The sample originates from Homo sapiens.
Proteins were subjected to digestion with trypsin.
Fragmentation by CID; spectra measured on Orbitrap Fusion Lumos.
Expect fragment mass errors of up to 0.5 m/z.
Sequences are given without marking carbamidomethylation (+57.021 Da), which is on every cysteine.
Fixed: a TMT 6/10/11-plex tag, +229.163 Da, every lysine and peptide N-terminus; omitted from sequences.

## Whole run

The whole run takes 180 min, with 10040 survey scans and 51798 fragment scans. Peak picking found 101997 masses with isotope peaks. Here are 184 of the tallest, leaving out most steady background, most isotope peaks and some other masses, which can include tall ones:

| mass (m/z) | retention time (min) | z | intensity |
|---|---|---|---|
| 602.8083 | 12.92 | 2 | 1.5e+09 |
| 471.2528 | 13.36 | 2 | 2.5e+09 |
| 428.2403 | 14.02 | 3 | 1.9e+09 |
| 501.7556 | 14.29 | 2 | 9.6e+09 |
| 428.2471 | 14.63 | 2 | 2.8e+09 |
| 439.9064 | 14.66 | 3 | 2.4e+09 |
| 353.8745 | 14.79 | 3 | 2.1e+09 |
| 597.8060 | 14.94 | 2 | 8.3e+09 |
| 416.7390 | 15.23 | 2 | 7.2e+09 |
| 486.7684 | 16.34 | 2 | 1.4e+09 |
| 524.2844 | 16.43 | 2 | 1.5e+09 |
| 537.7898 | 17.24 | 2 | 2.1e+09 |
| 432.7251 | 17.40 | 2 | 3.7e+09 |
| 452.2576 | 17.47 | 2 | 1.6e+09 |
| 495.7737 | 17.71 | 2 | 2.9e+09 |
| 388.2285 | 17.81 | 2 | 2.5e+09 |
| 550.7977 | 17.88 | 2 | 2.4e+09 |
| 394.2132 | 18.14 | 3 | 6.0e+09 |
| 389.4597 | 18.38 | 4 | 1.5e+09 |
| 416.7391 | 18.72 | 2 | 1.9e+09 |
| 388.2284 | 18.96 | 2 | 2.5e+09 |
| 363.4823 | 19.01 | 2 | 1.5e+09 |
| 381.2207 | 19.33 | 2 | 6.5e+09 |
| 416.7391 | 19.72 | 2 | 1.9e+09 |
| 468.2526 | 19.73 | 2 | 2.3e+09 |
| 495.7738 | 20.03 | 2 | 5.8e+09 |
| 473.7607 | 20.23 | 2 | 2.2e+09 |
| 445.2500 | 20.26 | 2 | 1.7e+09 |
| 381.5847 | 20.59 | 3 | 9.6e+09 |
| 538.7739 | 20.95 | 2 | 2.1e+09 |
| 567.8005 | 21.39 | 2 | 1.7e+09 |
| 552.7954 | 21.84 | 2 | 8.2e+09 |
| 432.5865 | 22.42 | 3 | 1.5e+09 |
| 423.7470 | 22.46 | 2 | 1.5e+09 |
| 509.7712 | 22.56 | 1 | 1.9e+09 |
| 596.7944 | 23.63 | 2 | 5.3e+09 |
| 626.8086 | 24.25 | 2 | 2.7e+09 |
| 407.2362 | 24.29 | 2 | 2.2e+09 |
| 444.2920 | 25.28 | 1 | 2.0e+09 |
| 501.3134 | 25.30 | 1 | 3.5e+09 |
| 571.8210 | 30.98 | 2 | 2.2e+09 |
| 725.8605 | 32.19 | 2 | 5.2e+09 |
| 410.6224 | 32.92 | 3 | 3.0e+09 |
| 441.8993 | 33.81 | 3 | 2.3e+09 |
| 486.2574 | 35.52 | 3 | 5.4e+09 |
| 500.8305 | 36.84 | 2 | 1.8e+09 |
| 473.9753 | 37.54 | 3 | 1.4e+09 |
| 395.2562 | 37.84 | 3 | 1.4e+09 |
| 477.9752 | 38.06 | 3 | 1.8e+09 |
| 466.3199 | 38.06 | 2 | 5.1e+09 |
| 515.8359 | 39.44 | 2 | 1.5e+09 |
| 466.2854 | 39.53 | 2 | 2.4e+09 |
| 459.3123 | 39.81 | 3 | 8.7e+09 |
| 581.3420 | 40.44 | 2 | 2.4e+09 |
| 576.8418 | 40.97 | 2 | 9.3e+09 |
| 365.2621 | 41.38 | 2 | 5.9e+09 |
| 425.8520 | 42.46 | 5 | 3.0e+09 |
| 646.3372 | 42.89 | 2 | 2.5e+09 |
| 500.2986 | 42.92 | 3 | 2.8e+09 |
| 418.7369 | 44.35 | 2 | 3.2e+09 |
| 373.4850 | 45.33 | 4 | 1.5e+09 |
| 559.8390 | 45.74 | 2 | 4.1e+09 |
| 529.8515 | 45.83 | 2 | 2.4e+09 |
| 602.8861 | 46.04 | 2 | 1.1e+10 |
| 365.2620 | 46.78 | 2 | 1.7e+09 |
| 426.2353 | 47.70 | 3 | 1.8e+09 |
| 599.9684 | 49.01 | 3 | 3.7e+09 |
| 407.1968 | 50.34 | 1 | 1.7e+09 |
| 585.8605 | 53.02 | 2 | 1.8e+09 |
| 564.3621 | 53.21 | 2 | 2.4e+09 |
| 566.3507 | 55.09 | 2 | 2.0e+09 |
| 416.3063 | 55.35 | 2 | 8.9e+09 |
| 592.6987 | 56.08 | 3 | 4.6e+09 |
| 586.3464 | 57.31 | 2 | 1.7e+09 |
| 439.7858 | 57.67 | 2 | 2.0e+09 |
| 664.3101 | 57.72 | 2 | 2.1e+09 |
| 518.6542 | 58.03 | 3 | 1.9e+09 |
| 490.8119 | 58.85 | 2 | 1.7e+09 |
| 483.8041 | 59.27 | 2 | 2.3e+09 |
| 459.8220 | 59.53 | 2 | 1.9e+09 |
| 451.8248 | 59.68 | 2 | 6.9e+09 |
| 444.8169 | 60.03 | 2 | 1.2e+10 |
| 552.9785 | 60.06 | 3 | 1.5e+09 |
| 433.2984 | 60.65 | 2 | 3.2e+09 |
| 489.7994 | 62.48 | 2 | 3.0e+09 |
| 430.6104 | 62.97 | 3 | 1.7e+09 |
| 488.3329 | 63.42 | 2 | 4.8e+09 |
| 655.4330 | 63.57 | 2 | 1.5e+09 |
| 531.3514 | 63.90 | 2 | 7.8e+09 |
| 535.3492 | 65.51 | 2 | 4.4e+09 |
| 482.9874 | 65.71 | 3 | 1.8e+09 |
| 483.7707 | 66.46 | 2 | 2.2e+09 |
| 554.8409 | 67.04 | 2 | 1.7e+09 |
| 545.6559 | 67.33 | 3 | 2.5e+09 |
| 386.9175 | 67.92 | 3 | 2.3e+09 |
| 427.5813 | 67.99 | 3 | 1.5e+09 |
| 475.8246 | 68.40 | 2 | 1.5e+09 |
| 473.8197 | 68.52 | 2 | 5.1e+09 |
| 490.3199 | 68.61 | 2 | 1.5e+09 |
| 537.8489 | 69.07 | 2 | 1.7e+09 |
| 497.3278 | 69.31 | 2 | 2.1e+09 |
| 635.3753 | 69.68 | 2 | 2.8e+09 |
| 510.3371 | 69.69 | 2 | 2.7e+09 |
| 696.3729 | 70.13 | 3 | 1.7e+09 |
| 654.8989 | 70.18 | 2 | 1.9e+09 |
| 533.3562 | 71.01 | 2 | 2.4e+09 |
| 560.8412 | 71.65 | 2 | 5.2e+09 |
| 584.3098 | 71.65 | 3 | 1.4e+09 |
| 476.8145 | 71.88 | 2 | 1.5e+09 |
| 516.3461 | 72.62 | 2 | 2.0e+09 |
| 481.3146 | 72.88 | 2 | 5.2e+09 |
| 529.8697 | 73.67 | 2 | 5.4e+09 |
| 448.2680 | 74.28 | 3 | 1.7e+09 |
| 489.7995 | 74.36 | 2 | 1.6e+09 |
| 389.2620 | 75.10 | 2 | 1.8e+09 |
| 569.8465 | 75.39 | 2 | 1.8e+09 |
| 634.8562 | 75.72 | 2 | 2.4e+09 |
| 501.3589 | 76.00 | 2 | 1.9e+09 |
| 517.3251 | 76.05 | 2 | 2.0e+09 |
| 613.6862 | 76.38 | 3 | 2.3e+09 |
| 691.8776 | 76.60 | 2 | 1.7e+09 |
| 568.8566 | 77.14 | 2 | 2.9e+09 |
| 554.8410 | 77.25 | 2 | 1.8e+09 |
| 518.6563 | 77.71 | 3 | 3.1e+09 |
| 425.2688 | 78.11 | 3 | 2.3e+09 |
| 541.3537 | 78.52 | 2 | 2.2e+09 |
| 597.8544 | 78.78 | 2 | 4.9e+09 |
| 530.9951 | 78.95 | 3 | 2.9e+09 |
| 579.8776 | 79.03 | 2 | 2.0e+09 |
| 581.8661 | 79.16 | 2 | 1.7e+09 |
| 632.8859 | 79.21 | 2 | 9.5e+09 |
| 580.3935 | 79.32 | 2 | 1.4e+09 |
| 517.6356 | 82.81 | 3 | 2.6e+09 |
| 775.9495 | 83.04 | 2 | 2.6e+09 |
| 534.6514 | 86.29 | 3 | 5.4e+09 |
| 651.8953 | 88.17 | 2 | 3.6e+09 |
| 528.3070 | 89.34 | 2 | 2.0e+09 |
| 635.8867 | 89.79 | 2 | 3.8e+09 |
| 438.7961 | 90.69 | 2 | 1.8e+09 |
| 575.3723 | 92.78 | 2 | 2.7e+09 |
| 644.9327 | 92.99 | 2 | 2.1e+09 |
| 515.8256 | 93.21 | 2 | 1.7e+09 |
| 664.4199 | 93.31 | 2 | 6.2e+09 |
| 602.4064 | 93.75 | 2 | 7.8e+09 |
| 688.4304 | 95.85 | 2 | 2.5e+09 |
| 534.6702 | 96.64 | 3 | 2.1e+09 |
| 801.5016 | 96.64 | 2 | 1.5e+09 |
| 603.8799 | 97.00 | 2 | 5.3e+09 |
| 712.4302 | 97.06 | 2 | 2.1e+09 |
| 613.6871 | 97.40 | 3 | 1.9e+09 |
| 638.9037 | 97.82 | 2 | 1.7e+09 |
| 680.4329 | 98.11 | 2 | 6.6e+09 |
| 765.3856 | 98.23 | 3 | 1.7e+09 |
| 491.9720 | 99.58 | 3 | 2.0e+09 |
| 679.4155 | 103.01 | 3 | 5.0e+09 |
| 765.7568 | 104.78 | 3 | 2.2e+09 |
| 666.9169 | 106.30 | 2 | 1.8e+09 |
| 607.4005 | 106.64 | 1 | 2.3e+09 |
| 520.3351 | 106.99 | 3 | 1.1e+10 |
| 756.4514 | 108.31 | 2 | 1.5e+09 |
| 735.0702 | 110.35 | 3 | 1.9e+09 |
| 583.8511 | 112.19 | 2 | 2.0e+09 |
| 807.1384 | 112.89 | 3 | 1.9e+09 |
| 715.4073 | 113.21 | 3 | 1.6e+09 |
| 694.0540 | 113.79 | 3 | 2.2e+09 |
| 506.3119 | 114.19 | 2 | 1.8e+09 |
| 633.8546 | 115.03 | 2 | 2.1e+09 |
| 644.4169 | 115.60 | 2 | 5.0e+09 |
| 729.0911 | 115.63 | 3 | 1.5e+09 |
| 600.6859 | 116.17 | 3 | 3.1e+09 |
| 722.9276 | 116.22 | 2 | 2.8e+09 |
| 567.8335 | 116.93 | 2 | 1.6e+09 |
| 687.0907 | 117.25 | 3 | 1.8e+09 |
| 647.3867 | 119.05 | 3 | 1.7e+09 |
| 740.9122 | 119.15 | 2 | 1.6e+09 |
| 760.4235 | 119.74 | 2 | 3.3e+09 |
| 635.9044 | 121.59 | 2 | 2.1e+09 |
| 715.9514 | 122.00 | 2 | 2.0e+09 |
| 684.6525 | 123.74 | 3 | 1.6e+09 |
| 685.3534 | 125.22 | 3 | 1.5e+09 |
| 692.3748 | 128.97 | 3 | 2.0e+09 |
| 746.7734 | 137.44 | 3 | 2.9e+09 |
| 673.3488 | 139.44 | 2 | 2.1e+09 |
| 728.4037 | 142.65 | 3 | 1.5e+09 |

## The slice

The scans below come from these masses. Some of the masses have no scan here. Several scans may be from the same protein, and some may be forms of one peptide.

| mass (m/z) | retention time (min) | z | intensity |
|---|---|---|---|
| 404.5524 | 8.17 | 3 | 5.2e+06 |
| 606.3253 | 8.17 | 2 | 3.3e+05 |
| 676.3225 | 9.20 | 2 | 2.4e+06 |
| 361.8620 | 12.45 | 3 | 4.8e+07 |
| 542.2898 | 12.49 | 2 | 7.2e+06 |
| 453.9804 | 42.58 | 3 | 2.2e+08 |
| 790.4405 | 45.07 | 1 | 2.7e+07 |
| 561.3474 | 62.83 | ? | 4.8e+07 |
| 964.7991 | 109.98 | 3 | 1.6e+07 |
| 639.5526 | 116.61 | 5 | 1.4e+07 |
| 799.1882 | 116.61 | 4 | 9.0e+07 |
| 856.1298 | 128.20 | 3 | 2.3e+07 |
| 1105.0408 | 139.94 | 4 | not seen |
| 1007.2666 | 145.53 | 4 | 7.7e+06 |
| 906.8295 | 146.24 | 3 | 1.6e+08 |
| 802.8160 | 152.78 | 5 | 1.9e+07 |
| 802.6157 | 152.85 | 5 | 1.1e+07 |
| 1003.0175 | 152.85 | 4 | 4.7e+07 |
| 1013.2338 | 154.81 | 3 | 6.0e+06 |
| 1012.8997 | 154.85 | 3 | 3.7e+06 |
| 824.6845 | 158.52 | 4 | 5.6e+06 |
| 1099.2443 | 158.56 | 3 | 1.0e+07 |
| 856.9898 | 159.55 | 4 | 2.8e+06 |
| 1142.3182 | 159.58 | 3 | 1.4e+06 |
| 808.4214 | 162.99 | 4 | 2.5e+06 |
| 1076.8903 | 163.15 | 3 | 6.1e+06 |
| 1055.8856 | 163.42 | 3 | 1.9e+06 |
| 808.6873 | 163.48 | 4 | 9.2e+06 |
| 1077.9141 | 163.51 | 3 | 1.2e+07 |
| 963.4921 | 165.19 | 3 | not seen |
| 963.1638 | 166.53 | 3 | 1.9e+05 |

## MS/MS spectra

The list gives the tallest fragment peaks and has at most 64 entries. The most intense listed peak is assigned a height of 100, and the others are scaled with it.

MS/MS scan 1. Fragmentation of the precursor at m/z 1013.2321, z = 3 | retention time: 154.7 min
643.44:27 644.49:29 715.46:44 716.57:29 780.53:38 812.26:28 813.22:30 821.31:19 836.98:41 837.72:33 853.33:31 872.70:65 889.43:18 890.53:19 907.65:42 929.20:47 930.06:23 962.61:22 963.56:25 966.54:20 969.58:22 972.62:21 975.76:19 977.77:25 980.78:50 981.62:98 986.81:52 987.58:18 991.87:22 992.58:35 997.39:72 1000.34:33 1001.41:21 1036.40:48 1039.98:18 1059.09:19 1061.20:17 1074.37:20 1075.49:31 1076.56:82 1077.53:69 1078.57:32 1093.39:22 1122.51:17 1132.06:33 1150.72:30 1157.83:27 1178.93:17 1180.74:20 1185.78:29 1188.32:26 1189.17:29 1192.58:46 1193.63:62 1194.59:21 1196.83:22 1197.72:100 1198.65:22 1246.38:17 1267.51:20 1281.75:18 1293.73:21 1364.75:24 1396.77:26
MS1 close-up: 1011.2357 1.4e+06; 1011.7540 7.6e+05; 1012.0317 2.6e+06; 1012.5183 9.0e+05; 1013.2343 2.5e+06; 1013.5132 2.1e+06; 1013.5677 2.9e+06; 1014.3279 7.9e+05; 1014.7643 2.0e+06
ID: MKELEENLNIAIDVIDAYQK via the M+1 peak [fairly high]
Protein: Ataxin-10 (ATXN10, Q9UBB4)
Identified fragments: 966.54 = y6; 1180.74 = y8; 1293.73 = y9; 1364.75 = y10; 780.53 = b9(2+); 836.98 = b10(2+); 872.70 = b11(2+); 929.20 = b12(2+); 986.81 = b13(2+); 1036.40 = b14(2+); 1185.78 = b17(2+); 1267.51 = b18(2+); 977.77 = b13-18(2+); 853.33 = y5 or y13(2+)

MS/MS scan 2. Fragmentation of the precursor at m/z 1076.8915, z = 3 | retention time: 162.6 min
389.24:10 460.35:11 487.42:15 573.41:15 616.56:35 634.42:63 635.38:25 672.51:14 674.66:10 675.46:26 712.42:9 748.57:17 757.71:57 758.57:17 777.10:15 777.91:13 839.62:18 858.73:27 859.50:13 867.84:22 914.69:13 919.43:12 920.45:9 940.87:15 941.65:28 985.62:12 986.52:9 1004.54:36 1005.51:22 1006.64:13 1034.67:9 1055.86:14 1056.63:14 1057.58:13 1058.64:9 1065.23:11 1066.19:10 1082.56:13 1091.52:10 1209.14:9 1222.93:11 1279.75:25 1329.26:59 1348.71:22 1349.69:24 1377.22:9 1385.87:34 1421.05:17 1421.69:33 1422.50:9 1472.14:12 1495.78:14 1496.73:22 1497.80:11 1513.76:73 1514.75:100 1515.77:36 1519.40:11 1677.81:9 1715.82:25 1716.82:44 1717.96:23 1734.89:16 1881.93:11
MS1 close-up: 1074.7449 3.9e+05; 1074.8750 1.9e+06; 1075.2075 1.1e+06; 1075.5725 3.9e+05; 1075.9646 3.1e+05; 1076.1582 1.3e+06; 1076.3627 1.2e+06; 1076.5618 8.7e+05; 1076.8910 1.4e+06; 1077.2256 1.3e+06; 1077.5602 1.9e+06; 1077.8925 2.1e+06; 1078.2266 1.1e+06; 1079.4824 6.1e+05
ID: SVAFPCISTGVFGYPCEAAAEIVLATLR [high]
Protein: ADP-ribose glycohydrolase MACROD1 (MACROD1, Q9BQ69)
Identified fragments: 389.24 = y3; 460.35 = y4; 573.41 = y5; 672.51 = y6; 914.69 = y8; 985.62 = y9; 1056.63 = y10; 1513.76 = y14; 757.71 = y14(2+); 867.84 = y16(2+); 940.87 = y17(2+); 487.42 = b3; 634.42 = b4; 1004.54 = b7; 1091.52 = b8; 1348.71 = b11; 1495.78 = b12; 1715.82 = b14; 1222.93 = b21(2+); 1421.05 = b25(2+); 1496.73 = y14-17; 1716.82 = y16-17; 748.57 = y14-18(2+) or b12(2+); 858.73 = b14(2+) or y16-18(2+); 635.38 = b4 M+1; 1005.51 = b7 M+1; 1497.80 = y14-17 M+1; 1717.96 = y16-17 M+1

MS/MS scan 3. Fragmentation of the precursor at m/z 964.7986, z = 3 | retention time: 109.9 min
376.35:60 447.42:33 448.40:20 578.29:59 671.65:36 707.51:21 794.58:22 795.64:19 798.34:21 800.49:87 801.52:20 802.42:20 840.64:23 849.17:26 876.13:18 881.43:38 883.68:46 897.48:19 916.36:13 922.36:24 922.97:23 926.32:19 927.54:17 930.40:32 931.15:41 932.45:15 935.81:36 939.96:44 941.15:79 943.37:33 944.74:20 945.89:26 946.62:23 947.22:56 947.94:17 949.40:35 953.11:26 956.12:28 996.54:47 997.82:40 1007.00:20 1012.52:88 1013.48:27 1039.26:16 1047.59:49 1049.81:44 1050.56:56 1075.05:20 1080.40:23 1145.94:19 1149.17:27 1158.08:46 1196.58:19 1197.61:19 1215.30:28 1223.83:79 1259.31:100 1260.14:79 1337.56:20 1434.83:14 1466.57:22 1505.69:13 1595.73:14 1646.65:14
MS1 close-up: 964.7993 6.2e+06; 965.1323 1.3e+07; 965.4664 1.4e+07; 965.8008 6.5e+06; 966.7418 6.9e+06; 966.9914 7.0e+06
ID: AQIEEPDPPEMETSLDSSEMAK [high]
Protein: Remodeling and spacing factor 1 (RSF1, Q96T23)
Identified fragments: 376.35 = y1; 447.42 = y2; 578.29 = y3; 707.51 = y4; 794.58 = y5; 881.43 = y6; 996.54 = y7; 1196.58 = y9; 941.15 = y15(2+); 800.49 = b5; 897.48 = b6; 1012.52 = b7; 1466.57 = b11; 1595.73 = b12; 798.34 = b12(2+); 849.17 = b13(2+); 949.40 = b15(2+); 1049.81 = b17(2+); 1158.08 = b19(2+); 1223.83 = b20(2+); 1259.31 = b21(2+); 939.96 = b15-18(2+); 1149.17 = b19-18(2+); 883.68 = b14-18(2+) or y14-18(2+); 801.52 = b5 M+1; 1013.48 = b7 M+1

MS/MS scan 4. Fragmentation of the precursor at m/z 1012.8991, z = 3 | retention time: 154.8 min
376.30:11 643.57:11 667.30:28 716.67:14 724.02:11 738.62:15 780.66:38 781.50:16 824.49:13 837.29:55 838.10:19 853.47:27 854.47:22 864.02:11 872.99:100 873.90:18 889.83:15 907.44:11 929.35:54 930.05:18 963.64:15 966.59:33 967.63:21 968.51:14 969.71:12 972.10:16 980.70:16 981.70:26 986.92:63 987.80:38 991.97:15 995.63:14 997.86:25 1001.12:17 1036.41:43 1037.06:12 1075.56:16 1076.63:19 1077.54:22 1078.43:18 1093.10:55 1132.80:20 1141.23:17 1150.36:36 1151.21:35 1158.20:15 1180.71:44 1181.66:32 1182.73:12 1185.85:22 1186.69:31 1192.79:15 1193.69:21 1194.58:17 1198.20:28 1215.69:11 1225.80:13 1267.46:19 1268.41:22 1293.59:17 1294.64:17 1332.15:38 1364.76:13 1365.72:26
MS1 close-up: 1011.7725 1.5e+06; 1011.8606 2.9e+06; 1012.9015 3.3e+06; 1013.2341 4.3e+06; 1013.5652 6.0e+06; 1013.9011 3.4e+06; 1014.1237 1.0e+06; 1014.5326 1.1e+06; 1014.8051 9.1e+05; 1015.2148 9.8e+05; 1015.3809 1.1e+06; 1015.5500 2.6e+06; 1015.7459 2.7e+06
ID: MKELEENLNIAIDVIDAYQK [high]
Protein: Ataxin-10 (ATXN10, Q9UBB4)
Identified fragments: 376.30 = y1; 667.30 = y3; 738.62 = y4; 853.47 = y5; 966.59 = y6; 1180.71 = y8; 1293.59 = y9; 1364.76 = y10; 780.66 = b9(2+); 837.29 = b10(2+); 929.35 = b12(2+); 986.92 = b13(2+); 1036.41 = b14(2+); 1093.10 = b15(2+); 1150.36 = b16(2+); 1185.85 = b17(2+); 1267.46 = b18(2+); 1141.23 = b16-18(2+); 967.63 = y6 M+1; 1181.66 = y8 M+1; 1294.64 = y9 M+1

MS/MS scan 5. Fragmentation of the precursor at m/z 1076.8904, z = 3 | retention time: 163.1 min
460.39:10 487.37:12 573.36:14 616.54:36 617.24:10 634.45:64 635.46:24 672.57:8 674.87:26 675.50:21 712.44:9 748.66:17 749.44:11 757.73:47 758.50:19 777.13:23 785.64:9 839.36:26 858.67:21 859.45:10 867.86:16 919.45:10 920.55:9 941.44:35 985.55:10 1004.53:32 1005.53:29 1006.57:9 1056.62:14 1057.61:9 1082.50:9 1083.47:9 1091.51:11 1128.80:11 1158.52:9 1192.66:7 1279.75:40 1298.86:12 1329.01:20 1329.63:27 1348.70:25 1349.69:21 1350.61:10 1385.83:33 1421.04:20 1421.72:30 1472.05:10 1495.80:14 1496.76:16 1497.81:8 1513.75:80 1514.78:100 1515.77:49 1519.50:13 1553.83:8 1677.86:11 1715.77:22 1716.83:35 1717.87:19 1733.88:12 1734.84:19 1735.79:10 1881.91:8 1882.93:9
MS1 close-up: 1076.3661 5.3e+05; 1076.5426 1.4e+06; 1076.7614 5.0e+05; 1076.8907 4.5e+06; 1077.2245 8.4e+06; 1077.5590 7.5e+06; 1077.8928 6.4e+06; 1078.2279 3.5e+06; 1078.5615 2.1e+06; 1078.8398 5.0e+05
The same precursor as scan 2. Shared peaks include scan 2's y4, y5, y6, y9, y10, y14, y14(2+) and y16(2+).
ID: SVAFPCISTGVFGYPCEAAAEIVLATLR [high]
Protein: ADP-ribose glycohydrolase MACROD1 (MACROD1, Q9BQ69)
Identified fragments: 460.39 = y4; 573.36 = y5; 672.57 = y6; 785.64 = y7; 985.55 = y9; 1056.62 = y10; 1513.75 = y14; 757.73 = y14(2+); 839.36 = y15(2+); 1733.88 = y16; 867.86 = y16(2+); 941.44 = y17(2+); 487.37 = b3; 634.45 = b4; 1004.53 = b7; 1091.51 = b8; 1192.66 = b9; 1348.70 = b11; 674.87 = b11(2+); 1495.80 = b12; 1715.77 = b14; 1158.52 = b20(2+); 1329.01 = b23(2+); 1421.04 = b25(2+); 1496.76 = y14-17; 1716.83 = y16-17; 858.67 = b14(2+) or y16-18(2+); 635.46 = b4 M+1; 1057.61 = y10 M+1; 1349.69 = b11 M+1; 1497.81 = y14-17 M+1; 1717.87 = y16-17 M+1

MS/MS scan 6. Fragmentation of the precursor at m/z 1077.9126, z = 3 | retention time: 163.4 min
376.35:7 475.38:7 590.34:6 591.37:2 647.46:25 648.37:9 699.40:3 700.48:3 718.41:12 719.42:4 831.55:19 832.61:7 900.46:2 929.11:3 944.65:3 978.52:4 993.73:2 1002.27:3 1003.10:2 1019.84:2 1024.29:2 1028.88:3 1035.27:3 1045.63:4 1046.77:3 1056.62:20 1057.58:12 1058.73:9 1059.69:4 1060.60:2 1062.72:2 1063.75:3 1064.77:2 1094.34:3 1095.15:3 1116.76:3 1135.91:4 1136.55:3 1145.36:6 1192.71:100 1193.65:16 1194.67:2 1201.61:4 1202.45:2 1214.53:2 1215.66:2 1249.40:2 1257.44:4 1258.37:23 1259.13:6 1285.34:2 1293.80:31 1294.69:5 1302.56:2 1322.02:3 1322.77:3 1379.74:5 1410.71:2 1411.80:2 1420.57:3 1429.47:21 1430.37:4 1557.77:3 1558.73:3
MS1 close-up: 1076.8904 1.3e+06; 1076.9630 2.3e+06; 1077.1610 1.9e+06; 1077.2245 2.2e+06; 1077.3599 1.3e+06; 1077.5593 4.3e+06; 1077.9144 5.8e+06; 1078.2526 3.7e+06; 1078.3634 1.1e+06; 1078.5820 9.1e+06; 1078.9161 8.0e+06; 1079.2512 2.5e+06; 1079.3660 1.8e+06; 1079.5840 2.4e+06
ID: CPLVGSNVPWAFMQGEIATILAGDVK [high]
Protein: Interferon regulatory factor 2-binding protein 2 (IRF2BP2, Q7Z5L9) (or a close relative)
Identified fragments: 376.35 = y1; 475.38 = y2; 590.34 = y3; 647.46 = y4; 718.41 = y5; 831.55 = y6; 944.65 = y7; 1045.63 = y8; 1116.76 = y9; 699.40 = b4; 1056.62 = b8; 1410.71 = b11; 1557.77 = b12; 1322.77 = b10-17; 591.37 = y3 M+1; 648.37 = y4 M+1; 719.42 = y5 M+1; 832.61 = y6 M+1; 1046.77 = y8 M+1; 1057.58 = b8 M+1; 1558.73 = b12 M+1

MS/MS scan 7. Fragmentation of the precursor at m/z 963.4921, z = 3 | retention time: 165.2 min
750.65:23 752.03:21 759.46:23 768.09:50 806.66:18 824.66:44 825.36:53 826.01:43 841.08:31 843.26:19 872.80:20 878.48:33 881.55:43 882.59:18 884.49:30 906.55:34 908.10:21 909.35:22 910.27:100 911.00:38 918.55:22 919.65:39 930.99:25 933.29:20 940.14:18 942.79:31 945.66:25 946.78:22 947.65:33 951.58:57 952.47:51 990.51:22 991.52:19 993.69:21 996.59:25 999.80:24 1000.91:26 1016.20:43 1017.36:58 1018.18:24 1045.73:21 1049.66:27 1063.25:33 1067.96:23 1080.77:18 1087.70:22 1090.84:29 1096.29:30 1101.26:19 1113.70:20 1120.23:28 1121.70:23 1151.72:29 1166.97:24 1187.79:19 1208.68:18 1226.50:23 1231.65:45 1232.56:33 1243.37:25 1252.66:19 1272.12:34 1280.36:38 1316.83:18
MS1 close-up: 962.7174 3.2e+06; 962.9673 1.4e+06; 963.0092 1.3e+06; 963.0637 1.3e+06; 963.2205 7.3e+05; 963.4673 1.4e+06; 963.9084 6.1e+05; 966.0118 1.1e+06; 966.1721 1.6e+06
ID: N(deam)GQGFALVYSITAQSTFNDLQDLR [low]
Protein: Ras-related protein Rap-1A (RAP1A, P62834) (or a close relative), if the peptide is right
Identified fragments: 759.46 = y6; 1121.70 = y9; 1208.68 = y10; 1151.72 = y20(2+); 918.55 = b7; 1017.36 = b8; 841.08 = b14(2+); 884.49 = b15(2+); 768.09 = b13-18(2+); 1018.18 = b8 M+1

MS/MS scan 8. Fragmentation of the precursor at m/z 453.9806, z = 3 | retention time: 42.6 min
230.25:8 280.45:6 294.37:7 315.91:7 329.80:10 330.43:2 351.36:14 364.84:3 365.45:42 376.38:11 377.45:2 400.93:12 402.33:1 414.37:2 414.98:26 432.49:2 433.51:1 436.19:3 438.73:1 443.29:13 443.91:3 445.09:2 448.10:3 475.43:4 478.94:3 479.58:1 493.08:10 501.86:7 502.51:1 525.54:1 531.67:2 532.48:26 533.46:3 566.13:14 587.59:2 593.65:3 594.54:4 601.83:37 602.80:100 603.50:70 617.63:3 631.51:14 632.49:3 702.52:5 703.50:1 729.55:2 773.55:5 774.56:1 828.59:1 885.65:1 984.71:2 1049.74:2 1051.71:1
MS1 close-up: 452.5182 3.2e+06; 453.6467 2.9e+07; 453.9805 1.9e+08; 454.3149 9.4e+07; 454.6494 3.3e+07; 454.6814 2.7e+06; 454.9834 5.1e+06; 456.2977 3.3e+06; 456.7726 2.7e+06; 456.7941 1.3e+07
ID: KAAVGVK [high]
Protein: Large ribosomal subunit protein uL4 (RPL4, P36578)
Identified fragments: 376.38 = y1; 475.43 = y2; 532.48 = y3; 631.51 = y4; 702.52 = y5; 773.55 = y6; 294.37 = b1(2+); 329.80 = b2(2+); 729.55 = b3; 365.45 = b3(2+); 828.59 = b4; 414.98 = b4(2+); 885.65 = b5; 443.29 = b5(2+); 984.71 = b6; 493.08 = b6(2+); 448.10 = parent-18(3+); 377.45 = y1 M+1; 533.46 = y3 M+1; 632.49 = y4 M+1; 703.50 = y5 M+1; 774.56 = y6 M+1

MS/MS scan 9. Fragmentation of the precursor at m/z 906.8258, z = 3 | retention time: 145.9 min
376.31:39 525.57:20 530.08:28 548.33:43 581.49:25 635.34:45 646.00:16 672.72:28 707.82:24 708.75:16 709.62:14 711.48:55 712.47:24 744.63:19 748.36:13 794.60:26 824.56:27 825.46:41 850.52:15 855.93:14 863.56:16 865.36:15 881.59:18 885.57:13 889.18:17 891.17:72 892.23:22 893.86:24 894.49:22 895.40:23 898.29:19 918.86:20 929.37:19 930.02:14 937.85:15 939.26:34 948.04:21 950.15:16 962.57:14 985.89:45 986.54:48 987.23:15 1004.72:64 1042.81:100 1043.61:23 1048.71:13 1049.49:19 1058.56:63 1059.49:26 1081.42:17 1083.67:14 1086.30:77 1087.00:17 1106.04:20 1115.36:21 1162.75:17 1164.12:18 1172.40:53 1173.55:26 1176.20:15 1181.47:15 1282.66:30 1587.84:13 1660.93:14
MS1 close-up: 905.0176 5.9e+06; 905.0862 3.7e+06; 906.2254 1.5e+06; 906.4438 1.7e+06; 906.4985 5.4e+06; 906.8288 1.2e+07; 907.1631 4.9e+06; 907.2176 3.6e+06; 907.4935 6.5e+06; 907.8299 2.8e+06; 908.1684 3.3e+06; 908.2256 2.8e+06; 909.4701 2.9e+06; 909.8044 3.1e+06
ID: SINPDEAVAYGAAVQAAILSGDK [fairly high]
Identified fragments: 376.31 = y1; 548.33 = y3; 635.34 = y4; 748.36 = y5; 885.57 = b6; 1587.84 = b14; 794.60 = b14(2+); 893.86 = b16(2+); 929.37 = b17(2+); 985.89 = b18(2+); 1042.81 = b19(2+); 1086.30 = b20(2+); 1172.40 = b22(2+)

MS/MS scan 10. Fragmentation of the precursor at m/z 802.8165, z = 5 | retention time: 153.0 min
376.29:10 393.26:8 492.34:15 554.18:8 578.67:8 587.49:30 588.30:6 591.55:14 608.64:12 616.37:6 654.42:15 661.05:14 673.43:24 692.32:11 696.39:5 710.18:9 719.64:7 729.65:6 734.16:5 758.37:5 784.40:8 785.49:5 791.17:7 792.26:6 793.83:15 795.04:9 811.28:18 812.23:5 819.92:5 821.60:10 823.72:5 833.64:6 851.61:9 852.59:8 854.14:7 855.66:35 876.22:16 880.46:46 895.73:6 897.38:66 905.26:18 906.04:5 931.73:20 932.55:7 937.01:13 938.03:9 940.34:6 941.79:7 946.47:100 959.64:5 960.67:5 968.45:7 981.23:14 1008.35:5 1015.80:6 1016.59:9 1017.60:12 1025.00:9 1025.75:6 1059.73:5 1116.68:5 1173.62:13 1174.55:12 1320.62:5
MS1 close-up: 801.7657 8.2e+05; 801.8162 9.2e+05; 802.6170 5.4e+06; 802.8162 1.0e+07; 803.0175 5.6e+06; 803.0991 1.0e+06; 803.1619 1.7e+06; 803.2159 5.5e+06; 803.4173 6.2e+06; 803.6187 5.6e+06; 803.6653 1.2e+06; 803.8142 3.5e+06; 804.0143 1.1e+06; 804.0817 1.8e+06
ID: FSQMLHPIFEEASDVIKEEFPNENQVVFAR via the M+1 peak [high]
Protein: Endoplasmic reticulum resident protein 44 (ERP44, Q9BS26)
Identified fragments: 393.26 = y3; 492.34 = y4; 591.55 = y5; 719.64 = y6; 833.64 = y7; 1173.62 = y10; 587.49 = y10(2+); 1320.62 = y11; 661.05 = y11(2+); 1025.00 = y15(2+); 931.73 = b14(2+); 981.23 = b15(2+); 811.28 = b17(3+); 897.38 = b19(3+); 946.47 = b20(3+); 376.29 = y3-17; 1174.55 = y10 M+1

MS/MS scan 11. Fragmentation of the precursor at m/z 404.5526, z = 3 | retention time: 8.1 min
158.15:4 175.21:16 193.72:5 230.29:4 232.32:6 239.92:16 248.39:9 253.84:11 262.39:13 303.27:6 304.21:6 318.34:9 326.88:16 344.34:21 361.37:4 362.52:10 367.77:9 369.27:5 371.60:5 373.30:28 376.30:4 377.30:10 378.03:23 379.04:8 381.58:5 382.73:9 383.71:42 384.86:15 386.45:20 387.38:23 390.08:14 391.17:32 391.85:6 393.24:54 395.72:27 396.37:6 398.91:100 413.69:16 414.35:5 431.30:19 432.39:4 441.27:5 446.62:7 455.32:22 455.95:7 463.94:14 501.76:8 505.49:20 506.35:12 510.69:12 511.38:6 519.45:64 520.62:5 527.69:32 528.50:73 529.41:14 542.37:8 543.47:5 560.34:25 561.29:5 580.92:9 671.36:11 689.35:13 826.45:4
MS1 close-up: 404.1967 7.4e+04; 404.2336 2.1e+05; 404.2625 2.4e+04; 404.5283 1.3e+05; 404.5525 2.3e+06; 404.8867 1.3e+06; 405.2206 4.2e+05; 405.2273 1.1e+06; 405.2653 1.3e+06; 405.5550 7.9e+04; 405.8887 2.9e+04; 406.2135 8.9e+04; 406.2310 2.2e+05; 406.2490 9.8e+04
ID: RHEEQQR [high]
Protein: Serine/threonine-protein kinase 3 (STK3, Q13188)
Identified fragments: 175.21 = y1; 303.27 = y2; 431.30 = y3; 560.34 = y4; 689.35 = y5; 826.45 = y6; 413.69 = y6(2+); 386.45 = b1; 193.72 = b1(2+); 262.39 = b2(2+); 326.88 = b3(2+); 391.17 = b4(2+); 455.32 = b5(2+); 519.45 = b6(2+); 158.15 = y1-17; 542.37 = y4-18; 398.91 = parent-18(3+); 432.39 = y3 M+1; 561.29 = y4 M+1

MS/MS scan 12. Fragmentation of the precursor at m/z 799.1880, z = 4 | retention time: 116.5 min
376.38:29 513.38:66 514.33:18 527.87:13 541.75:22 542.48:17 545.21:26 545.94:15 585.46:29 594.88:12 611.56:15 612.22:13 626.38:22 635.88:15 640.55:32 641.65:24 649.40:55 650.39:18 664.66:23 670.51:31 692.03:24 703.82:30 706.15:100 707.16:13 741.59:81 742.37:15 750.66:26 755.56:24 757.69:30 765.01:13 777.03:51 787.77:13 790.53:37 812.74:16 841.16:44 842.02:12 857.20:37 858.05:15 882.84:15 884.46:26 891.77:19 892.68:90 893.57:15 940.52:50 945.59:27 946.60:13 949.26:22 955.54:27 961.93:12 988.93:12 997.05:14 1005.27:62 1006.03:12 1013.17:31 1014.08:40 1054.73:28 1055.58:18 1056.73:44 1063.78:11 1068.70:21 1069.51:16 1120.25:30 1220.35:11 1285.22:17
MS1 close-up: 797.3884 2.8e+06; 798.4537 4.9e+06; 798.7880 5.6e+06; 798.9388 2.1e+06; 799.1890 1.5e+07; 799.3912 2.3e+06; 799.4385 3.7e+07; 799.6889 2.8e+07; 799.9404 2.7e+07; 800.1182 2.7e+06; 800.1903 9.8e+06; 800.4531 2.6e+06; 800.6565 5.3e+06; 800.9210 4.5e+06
ID: AQIQQFHSQIAAQTSASVLAEELHK [high]
Protein: Kinectin (KTN1, Q86UP2)
Identified fragments: 376.38 = y1; 513.38 = y2; 626.38 = y3; 755.56 = y4; 884.46 = y5; 955.54 = y6; 1068.70 = y7; 757.69 = y12(2+); 857.20 = y14(2+); 892.68 = y15(2+); 949.26 = y16(2+); 1013.17 = y17(2+); 1056.73 = y18(2+); 542.48 = b3; 670.51 = b4; 945.59 = b6; 585.46 = b8(2+); 649.40 = b9(2+); 706.15 = b10(2+); 741.59 = b11(2+); 777.03 = b12(2+); 841.16 = b13(2+); 891.77 = b14(2+); 1014.08 = b17(2+); 1063.78 = b18(2+); 1120.25 = b19(2+); 1220.35 = b21(2+); 940.52 = b24(3+); 1005.27 = b17-18(2+); 1054.73 = b18-18(2+) or a7; 514.33 = y2 M+1; 946.60 = b6 M+1; 1069.51 = y7 M+1

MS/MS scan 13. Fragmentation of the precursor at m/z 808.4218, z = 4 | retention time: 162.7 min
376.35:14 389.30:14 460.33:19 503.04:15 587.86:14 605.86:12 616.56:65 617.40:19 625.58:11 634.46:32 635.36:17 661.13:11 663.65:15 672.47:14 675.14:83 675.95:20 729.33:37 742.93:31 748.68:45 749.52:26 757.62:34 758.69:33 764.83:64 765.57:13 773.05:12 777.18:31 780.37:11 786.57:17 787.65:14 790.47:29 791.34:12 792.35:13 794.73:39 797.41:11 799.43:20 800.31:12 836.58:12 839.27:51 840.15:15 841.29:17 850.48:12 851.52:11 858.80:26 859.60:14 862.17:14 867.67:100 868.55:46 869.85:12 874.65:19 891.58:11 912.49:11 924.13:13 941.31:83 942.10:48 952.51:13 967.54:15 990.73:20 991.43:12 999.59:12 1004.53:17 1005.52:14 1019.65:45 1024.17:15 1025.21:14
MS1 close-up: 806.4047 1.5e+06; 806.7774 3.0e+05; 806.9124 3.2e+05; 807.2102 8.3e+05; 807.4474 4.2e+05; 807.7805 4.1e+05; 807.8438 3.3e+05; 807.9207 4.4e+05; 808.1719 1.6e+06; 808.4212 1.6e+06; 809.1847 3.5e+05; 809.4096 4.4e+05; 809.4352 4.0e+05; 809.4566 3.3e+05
ID: SVAFPCISTGVFGYPCEAAAEIVLATLR via the M+2 peak [fairly high]
Protein: ADP-ribose glycohydrolase MACROD1 (MACROD1, Q9BQ69)
Identified fragments: 389.30 = y3; 460.33 = y4; 672.47 = y6; 757.62 = y14(2+); 839.27 = y15(2+); 867.67 = y16(2+); 941.31 = y17(2+); 990.73 = y18(2+); 634.46 = b4; 891.58 = b6; 1004.53 = b7; 967.54 = y9-18; 635.36 = b4 M+1

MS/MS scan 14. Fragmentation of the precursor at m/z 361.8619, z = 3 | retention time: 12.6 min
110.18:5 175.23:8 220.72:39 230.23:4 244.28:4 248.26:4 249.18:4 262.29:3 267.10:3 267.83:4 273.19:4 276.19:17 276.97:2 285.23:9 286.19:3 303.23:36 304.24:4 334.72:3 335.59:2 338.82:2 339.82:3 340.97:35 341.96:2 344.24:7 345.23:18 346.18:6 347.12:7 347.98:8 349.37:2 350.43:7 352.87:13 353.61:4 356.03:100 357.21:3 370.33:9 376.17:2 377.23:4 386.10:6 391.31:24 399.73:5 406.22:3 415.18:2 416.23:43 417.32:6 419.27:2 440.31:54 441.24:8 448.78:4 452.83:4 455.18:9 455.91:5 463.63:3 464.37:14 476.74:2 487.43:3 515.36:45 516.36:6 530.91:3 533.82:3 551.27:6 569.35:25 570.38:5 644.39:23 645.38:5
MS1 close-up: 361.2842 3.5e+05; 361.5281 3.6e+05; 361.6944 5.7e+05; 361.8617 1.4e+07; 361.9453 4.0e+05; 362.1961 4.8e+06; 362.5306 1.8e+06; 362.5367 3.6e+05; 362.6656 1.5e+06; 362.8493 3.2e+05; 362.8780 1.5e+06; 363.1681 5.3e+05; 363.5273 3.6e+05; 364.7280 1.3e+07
ID: DAVEHQR [high]
Protein: Kinectin (KTN1, Q86UP2)
Identified fragments: 175.23 = y1; 303.23 = y2; 440.31 = y3; 220.72 = y3(2+); 569.35 = y4; 334.72 = y5(2+); 370.33 = y6(2+); 345.23 = b1; 416.23 = b2; 515.36 = b3; 644.39 = b4; 391.31 = b5(2+); 455.18 = b6(2+); 276.19 = y4-18(2+); 285.23 = y4(2+) or y2-18; 356.03 = parent-18(3+); 110.18 = imm. H; 417.32 = b2 M+1; 441.24 = y3 M+1; 516.36 = b3 M+1; 570.38 = y4 M+1; 645.38 = b4 M+1

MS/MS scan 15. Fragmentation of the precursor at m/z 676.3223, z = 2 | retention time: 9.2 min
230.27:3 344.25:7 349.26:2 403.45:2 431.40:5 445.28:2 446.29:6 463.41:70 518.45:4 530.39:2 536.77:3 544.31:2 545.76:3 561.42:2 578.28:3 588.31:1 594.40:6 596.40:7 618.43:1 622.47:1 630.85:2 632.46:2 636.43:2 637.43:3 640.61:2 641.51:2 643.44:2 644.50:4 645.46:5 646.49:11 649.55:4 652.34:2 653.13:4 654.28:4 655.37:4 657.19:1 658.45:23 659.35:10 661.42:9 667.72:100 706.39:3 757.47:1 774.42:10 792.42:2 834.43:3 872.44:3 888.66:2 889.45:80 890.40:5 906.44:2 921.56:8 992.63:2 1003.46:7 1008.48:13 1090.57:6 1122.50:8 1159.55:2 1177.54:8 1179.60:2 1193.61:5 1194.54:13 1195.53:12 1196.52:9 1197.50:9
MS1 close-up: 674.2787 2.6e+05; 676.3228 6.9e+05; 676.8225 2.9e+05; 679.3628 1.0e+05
ID: NSSQQDNSSR [high]
Protein: Remodeling and spacing factor 1 (RSF1, Q96T23)
Identified fragments: 349.26 = y3; 463.41 = y4; 578.28 = y5; 706.39 = y6; 834.43 = y7; 921.56 = y8; 1008.48 = y9; 344.25 = b1; 431.40 = b2; 518.45 = b3; 646.49 = b4; 774.42 = b5; 889.45 = b6; 1003.46 = b7; 1090.57 = b8; 1177.54 = b9; 446.29 = y4-17; 872.44 = b6-17; 1159.55 = b9-18; 667.72 = parent-18(2+); 890.40 = b6 M+1

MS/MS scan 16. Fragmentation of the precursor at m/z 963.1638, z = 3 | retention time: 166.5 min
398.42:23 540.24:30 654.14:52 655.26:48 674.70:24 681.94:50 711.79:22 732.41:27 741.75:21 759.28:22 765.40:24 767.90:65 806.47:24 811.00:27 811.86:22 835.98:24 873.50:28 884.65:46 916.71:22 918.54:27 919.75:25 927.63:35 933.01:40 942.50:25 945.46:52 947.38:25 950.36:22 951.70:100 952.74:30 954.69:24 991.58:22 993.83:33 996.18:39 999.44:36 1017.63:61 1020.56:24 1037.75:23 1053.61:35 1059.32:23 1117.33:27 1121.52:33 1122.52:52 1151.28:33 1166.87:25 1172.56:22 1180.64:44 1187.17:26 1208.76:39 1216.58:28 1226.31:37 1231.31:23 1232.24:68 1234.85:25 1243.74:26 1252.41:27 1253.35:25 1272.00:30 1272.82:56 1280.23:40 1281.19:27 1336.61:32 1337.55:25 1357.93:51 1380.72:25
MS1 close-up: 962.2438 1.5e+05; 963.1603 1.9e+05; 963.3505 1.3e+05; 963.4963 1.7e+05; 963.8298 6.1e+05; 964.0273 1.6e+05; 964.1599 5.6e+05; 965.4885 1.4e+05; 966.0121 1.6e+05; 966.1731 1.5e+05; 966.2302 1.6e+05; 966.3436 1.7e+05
ID: NGQGFALVYSITAQSTFNDLQDLR [fairly high]
Protein: Ras-related protein Rap-1A (RAP1A, P62834) (or a close relative)
Identified fragments: 759.28 = y6; 873.50 = y7; 1020.56 = y8; 1121.52 = y9; 1208.76 = y10; 1336.61 = y11; 1272.82 = y23(2+); 1122.52 = b19(2+); 1337.55 = y11 M+1

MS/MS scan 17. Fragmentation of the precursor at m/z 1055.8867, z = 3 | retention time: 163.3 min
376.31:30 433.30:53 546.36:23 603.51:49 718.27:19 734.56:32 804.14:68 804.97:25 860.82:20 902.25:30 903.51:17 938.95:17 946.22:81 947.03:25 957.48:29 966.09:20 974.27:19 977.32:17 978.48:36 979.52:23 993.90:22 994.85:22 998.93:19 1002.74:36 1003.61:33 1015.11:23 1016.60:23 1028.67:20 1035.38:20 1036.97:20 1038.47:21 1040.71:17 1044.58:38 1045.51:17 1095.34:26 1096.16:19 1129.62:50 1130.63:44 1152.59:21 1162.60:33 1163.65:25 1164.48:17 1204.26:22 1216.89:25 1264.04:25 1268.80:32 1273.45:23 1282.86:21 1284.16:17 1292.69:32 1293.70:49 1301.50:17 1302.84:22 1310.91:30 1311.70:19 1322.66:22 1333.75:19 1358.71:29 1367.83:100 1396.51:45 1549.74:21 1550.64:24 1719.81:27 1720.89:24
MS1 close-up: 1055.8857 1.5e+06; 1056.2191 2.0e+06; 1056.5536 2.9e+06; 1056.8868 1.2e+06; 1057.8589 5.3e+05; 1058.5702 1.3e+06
ID: GMNWLANLYEQGINGILADEMGLGK [high]
Protein: Chromatin-remodeling ATPase INO80 (INO80, Q9ULG1)
Identified fragments: 376.31 = y1; 433.30 = y2; 546.36 = y3; 603.51 = y4; 734.56 = y5; 978.48 = y7; 1162.60 = y9; 718.27 = b4; 1016.60 = b7; 1129.62 = b8; 1292.69 = b9; 1549.74 = b11; 804.14 = b12(2+); 1719.81 = b13; 860.82 = b13(2+); 946.22 = b15(2+); 1002.74 = b16(2+); 1216.89 = b20(2+); 1310.91 = b22(2+); 979.52 = y7 M+1; 1130.63 = b8 M+1; 1163.65 = y9 M+1; 1550.64 = b11 M+1; 1720.89 = b13 M+1

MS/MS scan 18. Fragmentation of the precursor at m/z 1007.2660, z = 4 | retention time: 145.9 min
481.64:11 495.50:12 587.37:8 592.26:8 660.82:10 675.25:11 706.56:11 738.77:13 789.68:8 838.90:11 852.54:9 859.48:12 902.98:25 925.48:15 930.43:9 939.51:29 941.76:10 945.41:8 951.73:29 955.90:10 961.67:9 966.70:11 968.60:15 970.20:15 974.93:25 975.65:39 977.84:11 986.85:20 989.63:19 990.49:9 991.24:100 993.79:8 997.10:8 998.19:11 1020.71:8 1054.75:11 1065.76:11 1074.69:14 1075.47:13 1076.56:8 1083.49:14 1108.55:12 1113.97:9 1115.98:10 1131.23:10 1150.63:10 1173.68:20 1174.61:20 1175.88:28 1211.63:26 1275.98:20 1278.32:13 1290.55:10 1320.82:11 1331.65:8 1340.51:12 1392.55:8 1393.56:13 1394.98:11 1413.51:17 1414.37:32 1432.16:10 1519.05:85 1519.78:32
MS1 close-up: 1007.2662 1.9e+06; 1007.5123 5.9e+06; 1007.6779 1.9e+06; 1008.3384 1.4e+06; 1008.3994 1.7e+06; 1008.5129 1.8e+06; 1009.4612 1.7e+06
ID: FSQM(ox)LHPIFEEASDVIKEEFPNENQVVFAR via the M+1 peak [high]
Protein: Endoplasmic reticulum resident protein 44 (ERP44, Q9BS26)
Identified fragments: 1173.68 = y10; 587.37 = y10(2+); 1320.82 = y11; 660.82 = y11(2+); 968.60 = y14(2+); 1074.69 = y16(2+); 1175.88 = y18(2+); 1275.98 = y20(2+); 1340.51 = y21(2+); 1519.05 = y24(2+); 592.26 = b3; 852.54 = b5; 495.50 = b6(2+); 939.51 = b14(2+); 951.73 = b20(3+)

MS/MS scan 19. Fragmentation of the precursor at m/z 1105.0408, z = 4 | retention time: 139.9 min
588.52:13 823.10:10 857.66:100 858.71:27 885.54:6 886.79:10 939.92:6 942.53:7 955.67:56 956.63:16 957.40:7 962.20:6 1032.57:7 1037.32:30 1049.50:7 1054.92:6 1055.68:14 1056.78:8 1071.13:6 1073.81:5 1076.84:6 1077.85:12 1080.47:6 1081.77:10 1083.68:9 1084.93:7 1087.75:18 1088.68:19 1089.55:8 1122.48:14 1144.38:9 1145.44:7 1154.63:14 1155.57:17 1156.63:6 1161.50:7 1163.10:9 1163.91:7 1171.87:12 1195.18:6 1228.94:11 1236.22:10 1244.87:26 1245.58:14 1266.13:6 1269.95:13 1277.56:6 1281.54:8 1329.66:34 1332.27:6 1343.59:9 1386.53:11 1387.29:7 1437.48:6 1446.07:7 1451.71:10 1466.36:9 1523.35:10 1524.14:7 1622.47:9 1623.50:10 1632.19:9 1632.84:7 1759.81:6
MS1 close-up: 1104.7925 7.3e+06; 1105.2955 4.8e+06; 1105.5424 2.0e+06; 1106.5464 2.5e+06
ID: MNIPTVGIVDTNCNPCLITYPVPGN(deam)DDSPLAVHLYCR via the M+1 peak [low]; alternatively MNIPTVGIVDTNCNPCLITYPVPGNDDSPLAVHLYCR via the M+2 peak [very low]; alternatively MNIPTVGIVDTNCN(deam)PCLITYPVPGNDDSPLAVHLYCR via the M+1 peak [very low]
The 1 Da shift has two readings: isotope or deamidation.
Protein: Small ribosomal subunit protein uS2m (MRPS2, Q9Y399)
Identified fragments for the first candidate: 1281.54 = y22(2+); 1329.66 = y23(2+); 1632.19 = y28(2+); 588.52 = b3; 885.54 = b6; 942.53 = b7; 1055.68 = b8; 1154.63 = b9; 1269.95 = b10; 823.10 = b13(2+); 1163.10 = b19-18(2+); 857.66 = a6 or y15(2+); 1244.87 = b20-18(2+) or y33(3+); 1056.78 = b8 M+1

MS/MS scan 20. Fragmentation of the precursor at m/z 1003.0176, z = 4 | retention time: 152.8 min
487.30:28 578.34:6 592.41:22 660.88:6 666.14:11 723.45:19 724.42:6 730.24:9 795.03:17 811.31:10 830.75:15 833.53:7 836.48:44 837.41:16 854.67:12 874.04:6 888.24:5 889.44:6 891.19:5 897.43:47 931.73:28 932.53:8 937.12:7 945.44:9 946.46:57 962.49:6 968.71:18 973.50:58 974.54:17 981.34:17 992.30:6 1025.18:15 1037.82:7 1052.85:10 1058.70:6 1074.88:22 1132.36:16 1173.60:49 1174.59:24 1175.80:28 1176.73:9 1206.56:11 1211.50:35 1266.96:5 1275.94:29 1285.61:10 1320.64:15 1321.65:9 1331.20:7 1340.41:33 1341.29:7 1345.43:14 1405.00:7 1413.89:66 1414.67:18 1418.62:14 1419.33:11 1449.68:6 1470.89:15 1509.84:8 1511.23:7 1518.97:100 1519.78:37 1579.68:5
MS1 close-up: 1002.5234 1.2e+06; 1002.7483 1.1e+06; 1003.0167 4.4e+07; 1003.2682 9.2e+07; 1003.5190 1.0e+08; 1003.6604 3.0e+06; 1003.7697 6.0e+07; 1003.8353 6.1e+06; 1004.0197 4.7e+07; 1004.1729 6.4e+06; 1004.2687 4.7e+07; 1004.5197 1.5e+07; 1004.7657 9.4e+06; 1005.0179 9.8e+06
ID: FSQMLHPIFEEASDVIKEEFPNENQVVFAR [high]
Protein: Endoplasmic reticulum resident protein 44 (ERP44, Q9BS26)
Identified fragments: 833.53 = y7; 962.49 = y8; 1173.60 = y10; 1320.64 = y11; 660.88 = y11(2+); 1449.68 = y12; 968.71 = y14(2+); 1025.18 = y15(2+); 1074.88 = y16(2+); 1132.36 = y17(2+); 1175.80 = y18(2+); 1211.50 = y19(2+); 1275.94 = y20(2+); 1340.41 = y21(2+); 1413.89 = y22(2+); 1518.97 = y24(2+); 723.45 = b4; 836.48 = b5; 973.50 = b6; 487.30 = b6(2+); 666.14 = b9(2+); 795.03 = b11(2+); 830.75 = b12(2+); 874.04 = b13(2+); 931.73 = b14(2+); 981.34 = b15(2+); 1037.82 = b16(2+); 811.31 = b17(3+); 1345.43 = b19(2+); 897.43 = b19(3+); 1418.62 = b20(2+); 946.46 = b20(3+); 1206.56 = b27(3+); 1331.20 = y21-18(2+); 1509.84 = y24-18(2+); 592.41 = b3 or b8(2+); 945.44 = y8-17 or a6; 724.42 = b4 M+1; 837.41 = b5 M+1; 974.54 = b6 M+1; 1174.59 = y10 M+1; 1321.65 = y11 M+1

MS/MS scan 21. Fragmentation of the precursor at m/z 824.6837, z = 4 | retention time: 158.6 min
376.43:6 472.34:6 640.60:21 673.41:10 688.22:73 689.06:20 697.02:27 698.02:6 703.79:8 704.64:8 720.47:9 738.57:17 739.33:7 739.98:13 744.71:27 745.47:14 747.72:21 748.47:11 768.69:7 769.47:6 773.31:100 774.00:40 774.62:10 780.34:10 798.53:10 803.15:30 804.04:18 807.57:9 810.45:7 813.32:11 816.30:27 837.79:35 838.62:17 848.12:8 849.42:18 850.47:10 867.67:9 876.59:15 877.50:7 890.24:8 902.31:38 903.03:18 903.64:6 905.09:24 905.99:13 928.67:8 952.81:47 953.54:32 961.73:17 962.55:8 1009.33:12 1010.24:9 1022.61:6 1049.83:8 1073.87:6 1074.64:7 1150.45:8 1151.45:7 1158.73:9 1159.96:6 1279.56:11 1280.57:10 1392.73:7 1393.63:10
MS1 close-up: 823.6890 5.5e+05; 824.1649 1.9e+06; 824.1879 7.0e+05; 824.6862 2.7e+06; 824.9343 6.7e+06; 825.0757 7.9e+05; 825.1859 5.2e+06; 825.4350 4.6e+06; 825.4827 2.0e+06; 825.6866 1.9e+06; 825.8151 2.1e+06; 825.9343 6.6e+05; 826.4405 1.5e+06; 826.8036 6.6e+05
ID: EITFEN(deam)GEELTEEGLPFLILFHMK [fairly high]
Protein: Endoplasmic reticulum resident protein 44 (ERP44, Q9BS26)
Identified fragments: 376.43 = y1; 688.22 = y9(2+); 744.71 = y10(2+); 837.79 = y12(2+); 902.31 = y13(2+); 952.81 = y14(2+); 1009.33 = y15(2+); 673.41 = y15(3+); 1073.87 = y16(2+); 472.34 = b2; 720.47 = b4; 849.42 = b5; 1150.45 = b8; 1279.56 = b9; 1392.73 = b10; 697.02 = b10(2+); 876.59 = b13(2+); 905.09 = b14(2+); 961.73 = b15(2+); 803.15 = b12-18(2+); 867.67 = b13-18(2+); 1074.64 = b17-18(2+); 773.31 = y4-18 or y11(2+); 850.47 = b5 M+1; 1151.45 = b8 M+1; 1280.57 = b9 M+1

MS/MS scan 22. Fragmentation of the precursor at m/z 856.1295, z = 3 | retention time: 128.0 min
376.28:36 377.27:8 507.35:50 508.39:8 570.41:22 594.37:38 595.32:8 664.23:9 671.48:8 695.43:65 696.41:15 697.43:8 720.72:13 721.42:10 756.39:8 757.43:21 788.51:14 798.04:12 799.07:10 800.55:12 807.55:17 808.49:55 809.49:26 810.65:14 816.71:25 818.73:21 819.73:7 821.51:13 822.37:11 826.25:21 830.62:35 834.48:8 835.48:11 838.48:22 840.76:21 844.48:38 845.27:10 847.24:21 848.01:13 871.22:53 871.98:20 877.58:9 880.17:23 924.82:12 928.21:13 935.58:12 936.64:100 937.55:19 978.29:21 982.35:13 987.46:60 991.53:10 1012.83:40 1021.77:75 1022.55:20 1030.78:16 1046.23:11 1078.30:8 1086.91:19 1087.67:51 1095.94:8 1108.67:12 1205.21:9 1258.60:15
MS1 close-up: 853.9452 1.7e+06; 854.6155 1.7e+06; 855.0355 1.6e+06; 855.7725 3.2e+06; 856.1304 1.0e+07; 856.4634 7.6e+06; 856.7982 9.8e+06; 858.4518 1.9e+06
ID: NIITEGNGTESLNSVITSMK [high]
Protein: Remodeling and spacing factor 1 (RSF1, Q96T23)
Identified fragments: 376.28 = y1; 507.35 = y2; 594.37 = y3; 695.43 = y4; 808.49 = y5; 1108.67 = y8; 570.41 = b3; 671.48 = b4; 800.55 = b5; 1258.60 = b10; 830.62 = b14(2+); 880.17 = b15(2+); 936.64 = b16(2+); 987.46 = b17(2+); 1030.78 = b18(2+); 1095.94 = b19(2+); 821.51 = b14-18(2+); 871.22 = b15-18(2+); 1021.77 = b18-18(2+); 377.27 = y1 M+1; 508.39 = y2 M+1; 595.32 = y3 M+1; 696.41 = y4 M+1; 809.49 = y5 M+1

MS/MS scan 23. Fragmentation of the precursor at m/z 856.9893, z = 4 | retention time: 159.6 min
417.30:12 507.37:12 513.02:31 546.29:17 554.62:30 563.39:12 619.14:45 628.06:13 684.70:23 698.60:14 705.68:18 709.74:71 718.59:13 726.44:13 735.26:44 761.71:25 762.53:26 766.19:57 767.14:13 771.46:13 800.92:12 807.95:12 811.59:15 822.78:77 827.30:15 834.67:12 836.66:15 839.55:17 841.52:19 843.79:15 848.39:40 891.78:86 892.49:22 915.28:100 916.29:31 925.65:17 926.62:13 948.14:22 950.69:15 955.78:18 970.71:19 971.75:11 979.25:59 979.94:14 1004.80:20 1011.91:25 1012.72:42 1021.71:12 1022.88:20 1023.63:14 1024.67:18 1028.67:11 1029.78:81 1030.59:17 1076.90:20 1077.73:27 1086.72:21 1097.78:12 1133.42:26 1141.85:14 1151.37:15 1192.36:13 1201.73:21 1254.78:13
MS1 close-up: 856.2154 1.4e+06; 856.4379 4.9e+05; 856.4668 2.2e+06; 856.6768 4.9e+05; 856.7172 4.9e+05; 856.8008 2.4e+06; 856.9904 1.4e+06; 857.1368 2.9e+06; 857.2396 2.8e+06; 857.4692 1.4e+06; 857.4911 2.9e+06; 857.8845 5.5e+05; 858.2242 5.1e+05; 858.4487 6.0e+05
ID: IIELLNVTELTQNALINDELVEWKR [high]
Protein: Signal transducer and activator of transcription 1-alpha/beta (STAT1, P42224)
Identified fragments: 718.59 = y3; 766.19 = y10(2+); 822.78 = y11(2+); 915.28 = y13(2+); 979.25 = y14(2+); 1029.78 = y15(2+); 698.60 = b4; 811.59 = b5; 925.65 = b6; 1024.67 = b7; 513.02 = b7(2+); 1254.78 = b9; 891.78 = b14(2+); 948.14 = b15(2+); 1004.80 = b16(2+)

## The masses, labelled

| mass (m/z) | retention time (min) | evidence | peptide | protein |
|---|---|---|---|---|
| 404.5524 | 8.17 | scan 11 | RHEEQQR | STK3 |
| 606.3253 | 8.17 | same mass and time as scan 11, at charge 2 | RHEEQQR | STK3 |
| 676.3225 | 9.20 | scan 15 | NSSQQDNSSR | RSF1 |
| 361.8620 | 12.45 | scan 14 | DAVEHQR | KTN1 |
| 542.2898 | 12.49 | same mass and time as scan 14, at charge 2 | DAVEHQR | KTN1 |
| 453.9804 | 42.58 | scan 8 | KAAVGVK | RPL4 |
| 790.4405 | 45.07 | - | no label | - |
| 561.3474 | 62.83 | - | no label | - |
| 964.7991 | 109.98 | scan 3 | AQIEEPDPPEMETSLDSSEMAK | RSF1 |
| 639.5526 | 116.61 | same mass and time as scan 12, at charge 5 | AQIQQFHSQIAAQTSASVLAEELHK | KTN1 |
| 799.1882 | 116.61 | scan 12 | AQIQQFHSQIAAQTSASVLAEELHK | KTN1 |
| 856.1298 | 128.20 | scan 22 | NIITEGNGTESLNSVITSMK | RSF1 |
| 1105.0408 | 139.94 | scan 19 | MNIPTVGIVDTNCNPCLITYPVPGN(deam)DDSPLAVHLYCR via the M+1 peak (uncertain) | MRPS2 |
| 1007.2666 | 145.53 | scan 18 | FSQM(ox)LHPIFEEASDVIKEEFPNENQVVFAR via the M+1 peak | ERP44 |
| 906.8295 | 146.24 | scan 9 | SINPDEAVAYGAAVQAAILSGDK | - |
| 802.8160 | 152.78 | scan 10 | FSQMLHPIFEEASDVIKEEFPNENQVVFAR via the M+1 peak | ERP44 |
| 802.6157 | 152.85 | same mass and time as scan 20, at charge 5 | FSQMLHPIFEEASDVIKEEFPNENQVVFAR | ERP44 |
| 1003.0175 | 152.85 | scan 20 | FSQMLHPIFEEASDVIKEEFPNENQVVFAR | ERP44 |
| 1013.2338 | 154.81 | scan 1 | MKELEENLNIAIDVIDAYQK via the M+1 peak | ATXN10 |
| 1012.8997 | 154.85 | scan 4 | MKELEENLNIAIDVIDAYQK | ATXN10 |
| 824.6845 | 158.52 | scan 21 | EITFEN(deam)GEELTEEGLPFLILFHMK | ERP44 |
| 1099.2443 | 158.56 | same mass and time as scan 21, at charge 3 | EITFEN(deam)GEELTEEGLPFLILFHMK | ERP44 |
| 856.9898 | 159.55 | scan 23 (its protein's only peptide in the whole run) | IIELLNVTELTQNALINDELVEWKR | STAT1 (rests on one peptide) |
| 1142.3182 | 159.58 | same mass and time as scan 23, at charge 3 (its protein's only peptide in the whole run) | IIELLNVTELTQNALINDELVEWKR | STAT1 (rests on one peptide) |
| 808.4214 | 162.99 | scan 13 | SVAFPCISTGVFGYPCEAAAEIVLATLR via the M+2 peak | MACROD1 |
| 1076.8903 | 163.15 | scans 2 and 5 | SVAFPCISTGVFGYPCEAAAEIVLATLR | MACROD1 |
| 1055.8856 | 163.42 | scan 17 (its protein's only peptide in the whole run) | GMNWLANLYEQGINGILADEMGLGK | INO80 (rests on one peptide) |
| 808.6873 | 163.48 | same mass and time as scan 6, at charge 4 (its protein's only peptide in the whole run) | CPLVGSNVPWAFMQGEIATILAGDVK | IRF2BP2 (or a close relative) (rests on one peptide) |
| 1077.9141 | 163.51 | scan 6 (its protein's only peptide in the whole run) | CPLVGSNVPWAFMQGEIATILAGDVK | IRF2BP2 (or a close relative) (rests on one peptide) |
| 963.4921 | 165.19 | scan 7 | N(deam)GQGFALVYSITAQSTFNDLQDLR (only a guess) | RAP1A (or a close relative), if the peptide is right |
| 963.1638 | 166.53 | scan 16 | NGQGFALVYSITAQSTFNDLQDLR | RAP1A (or a close relative) |

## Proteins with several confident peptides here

- Scans 3, 15 and 22: 3 peptides of Remodeling and spacing factor 1 (RSF1, Q96T23). These scans cover residues 216-225, 479-498 and 527-548 of its 1441 residues.
- Scans 10, 18, 20 and 21: 2 peptides of Endoplasmic reticulum resident protein 44 (ERP44, Q9BS26). These scans cover residues 60-89 and 247-270 of its 406 residues.
- Scans 12 and 14: 2 peptides of Kinectin (KTN1, Q86UP2). These scans cover residues 583-607 and 1020-1026 of its 1357 residues.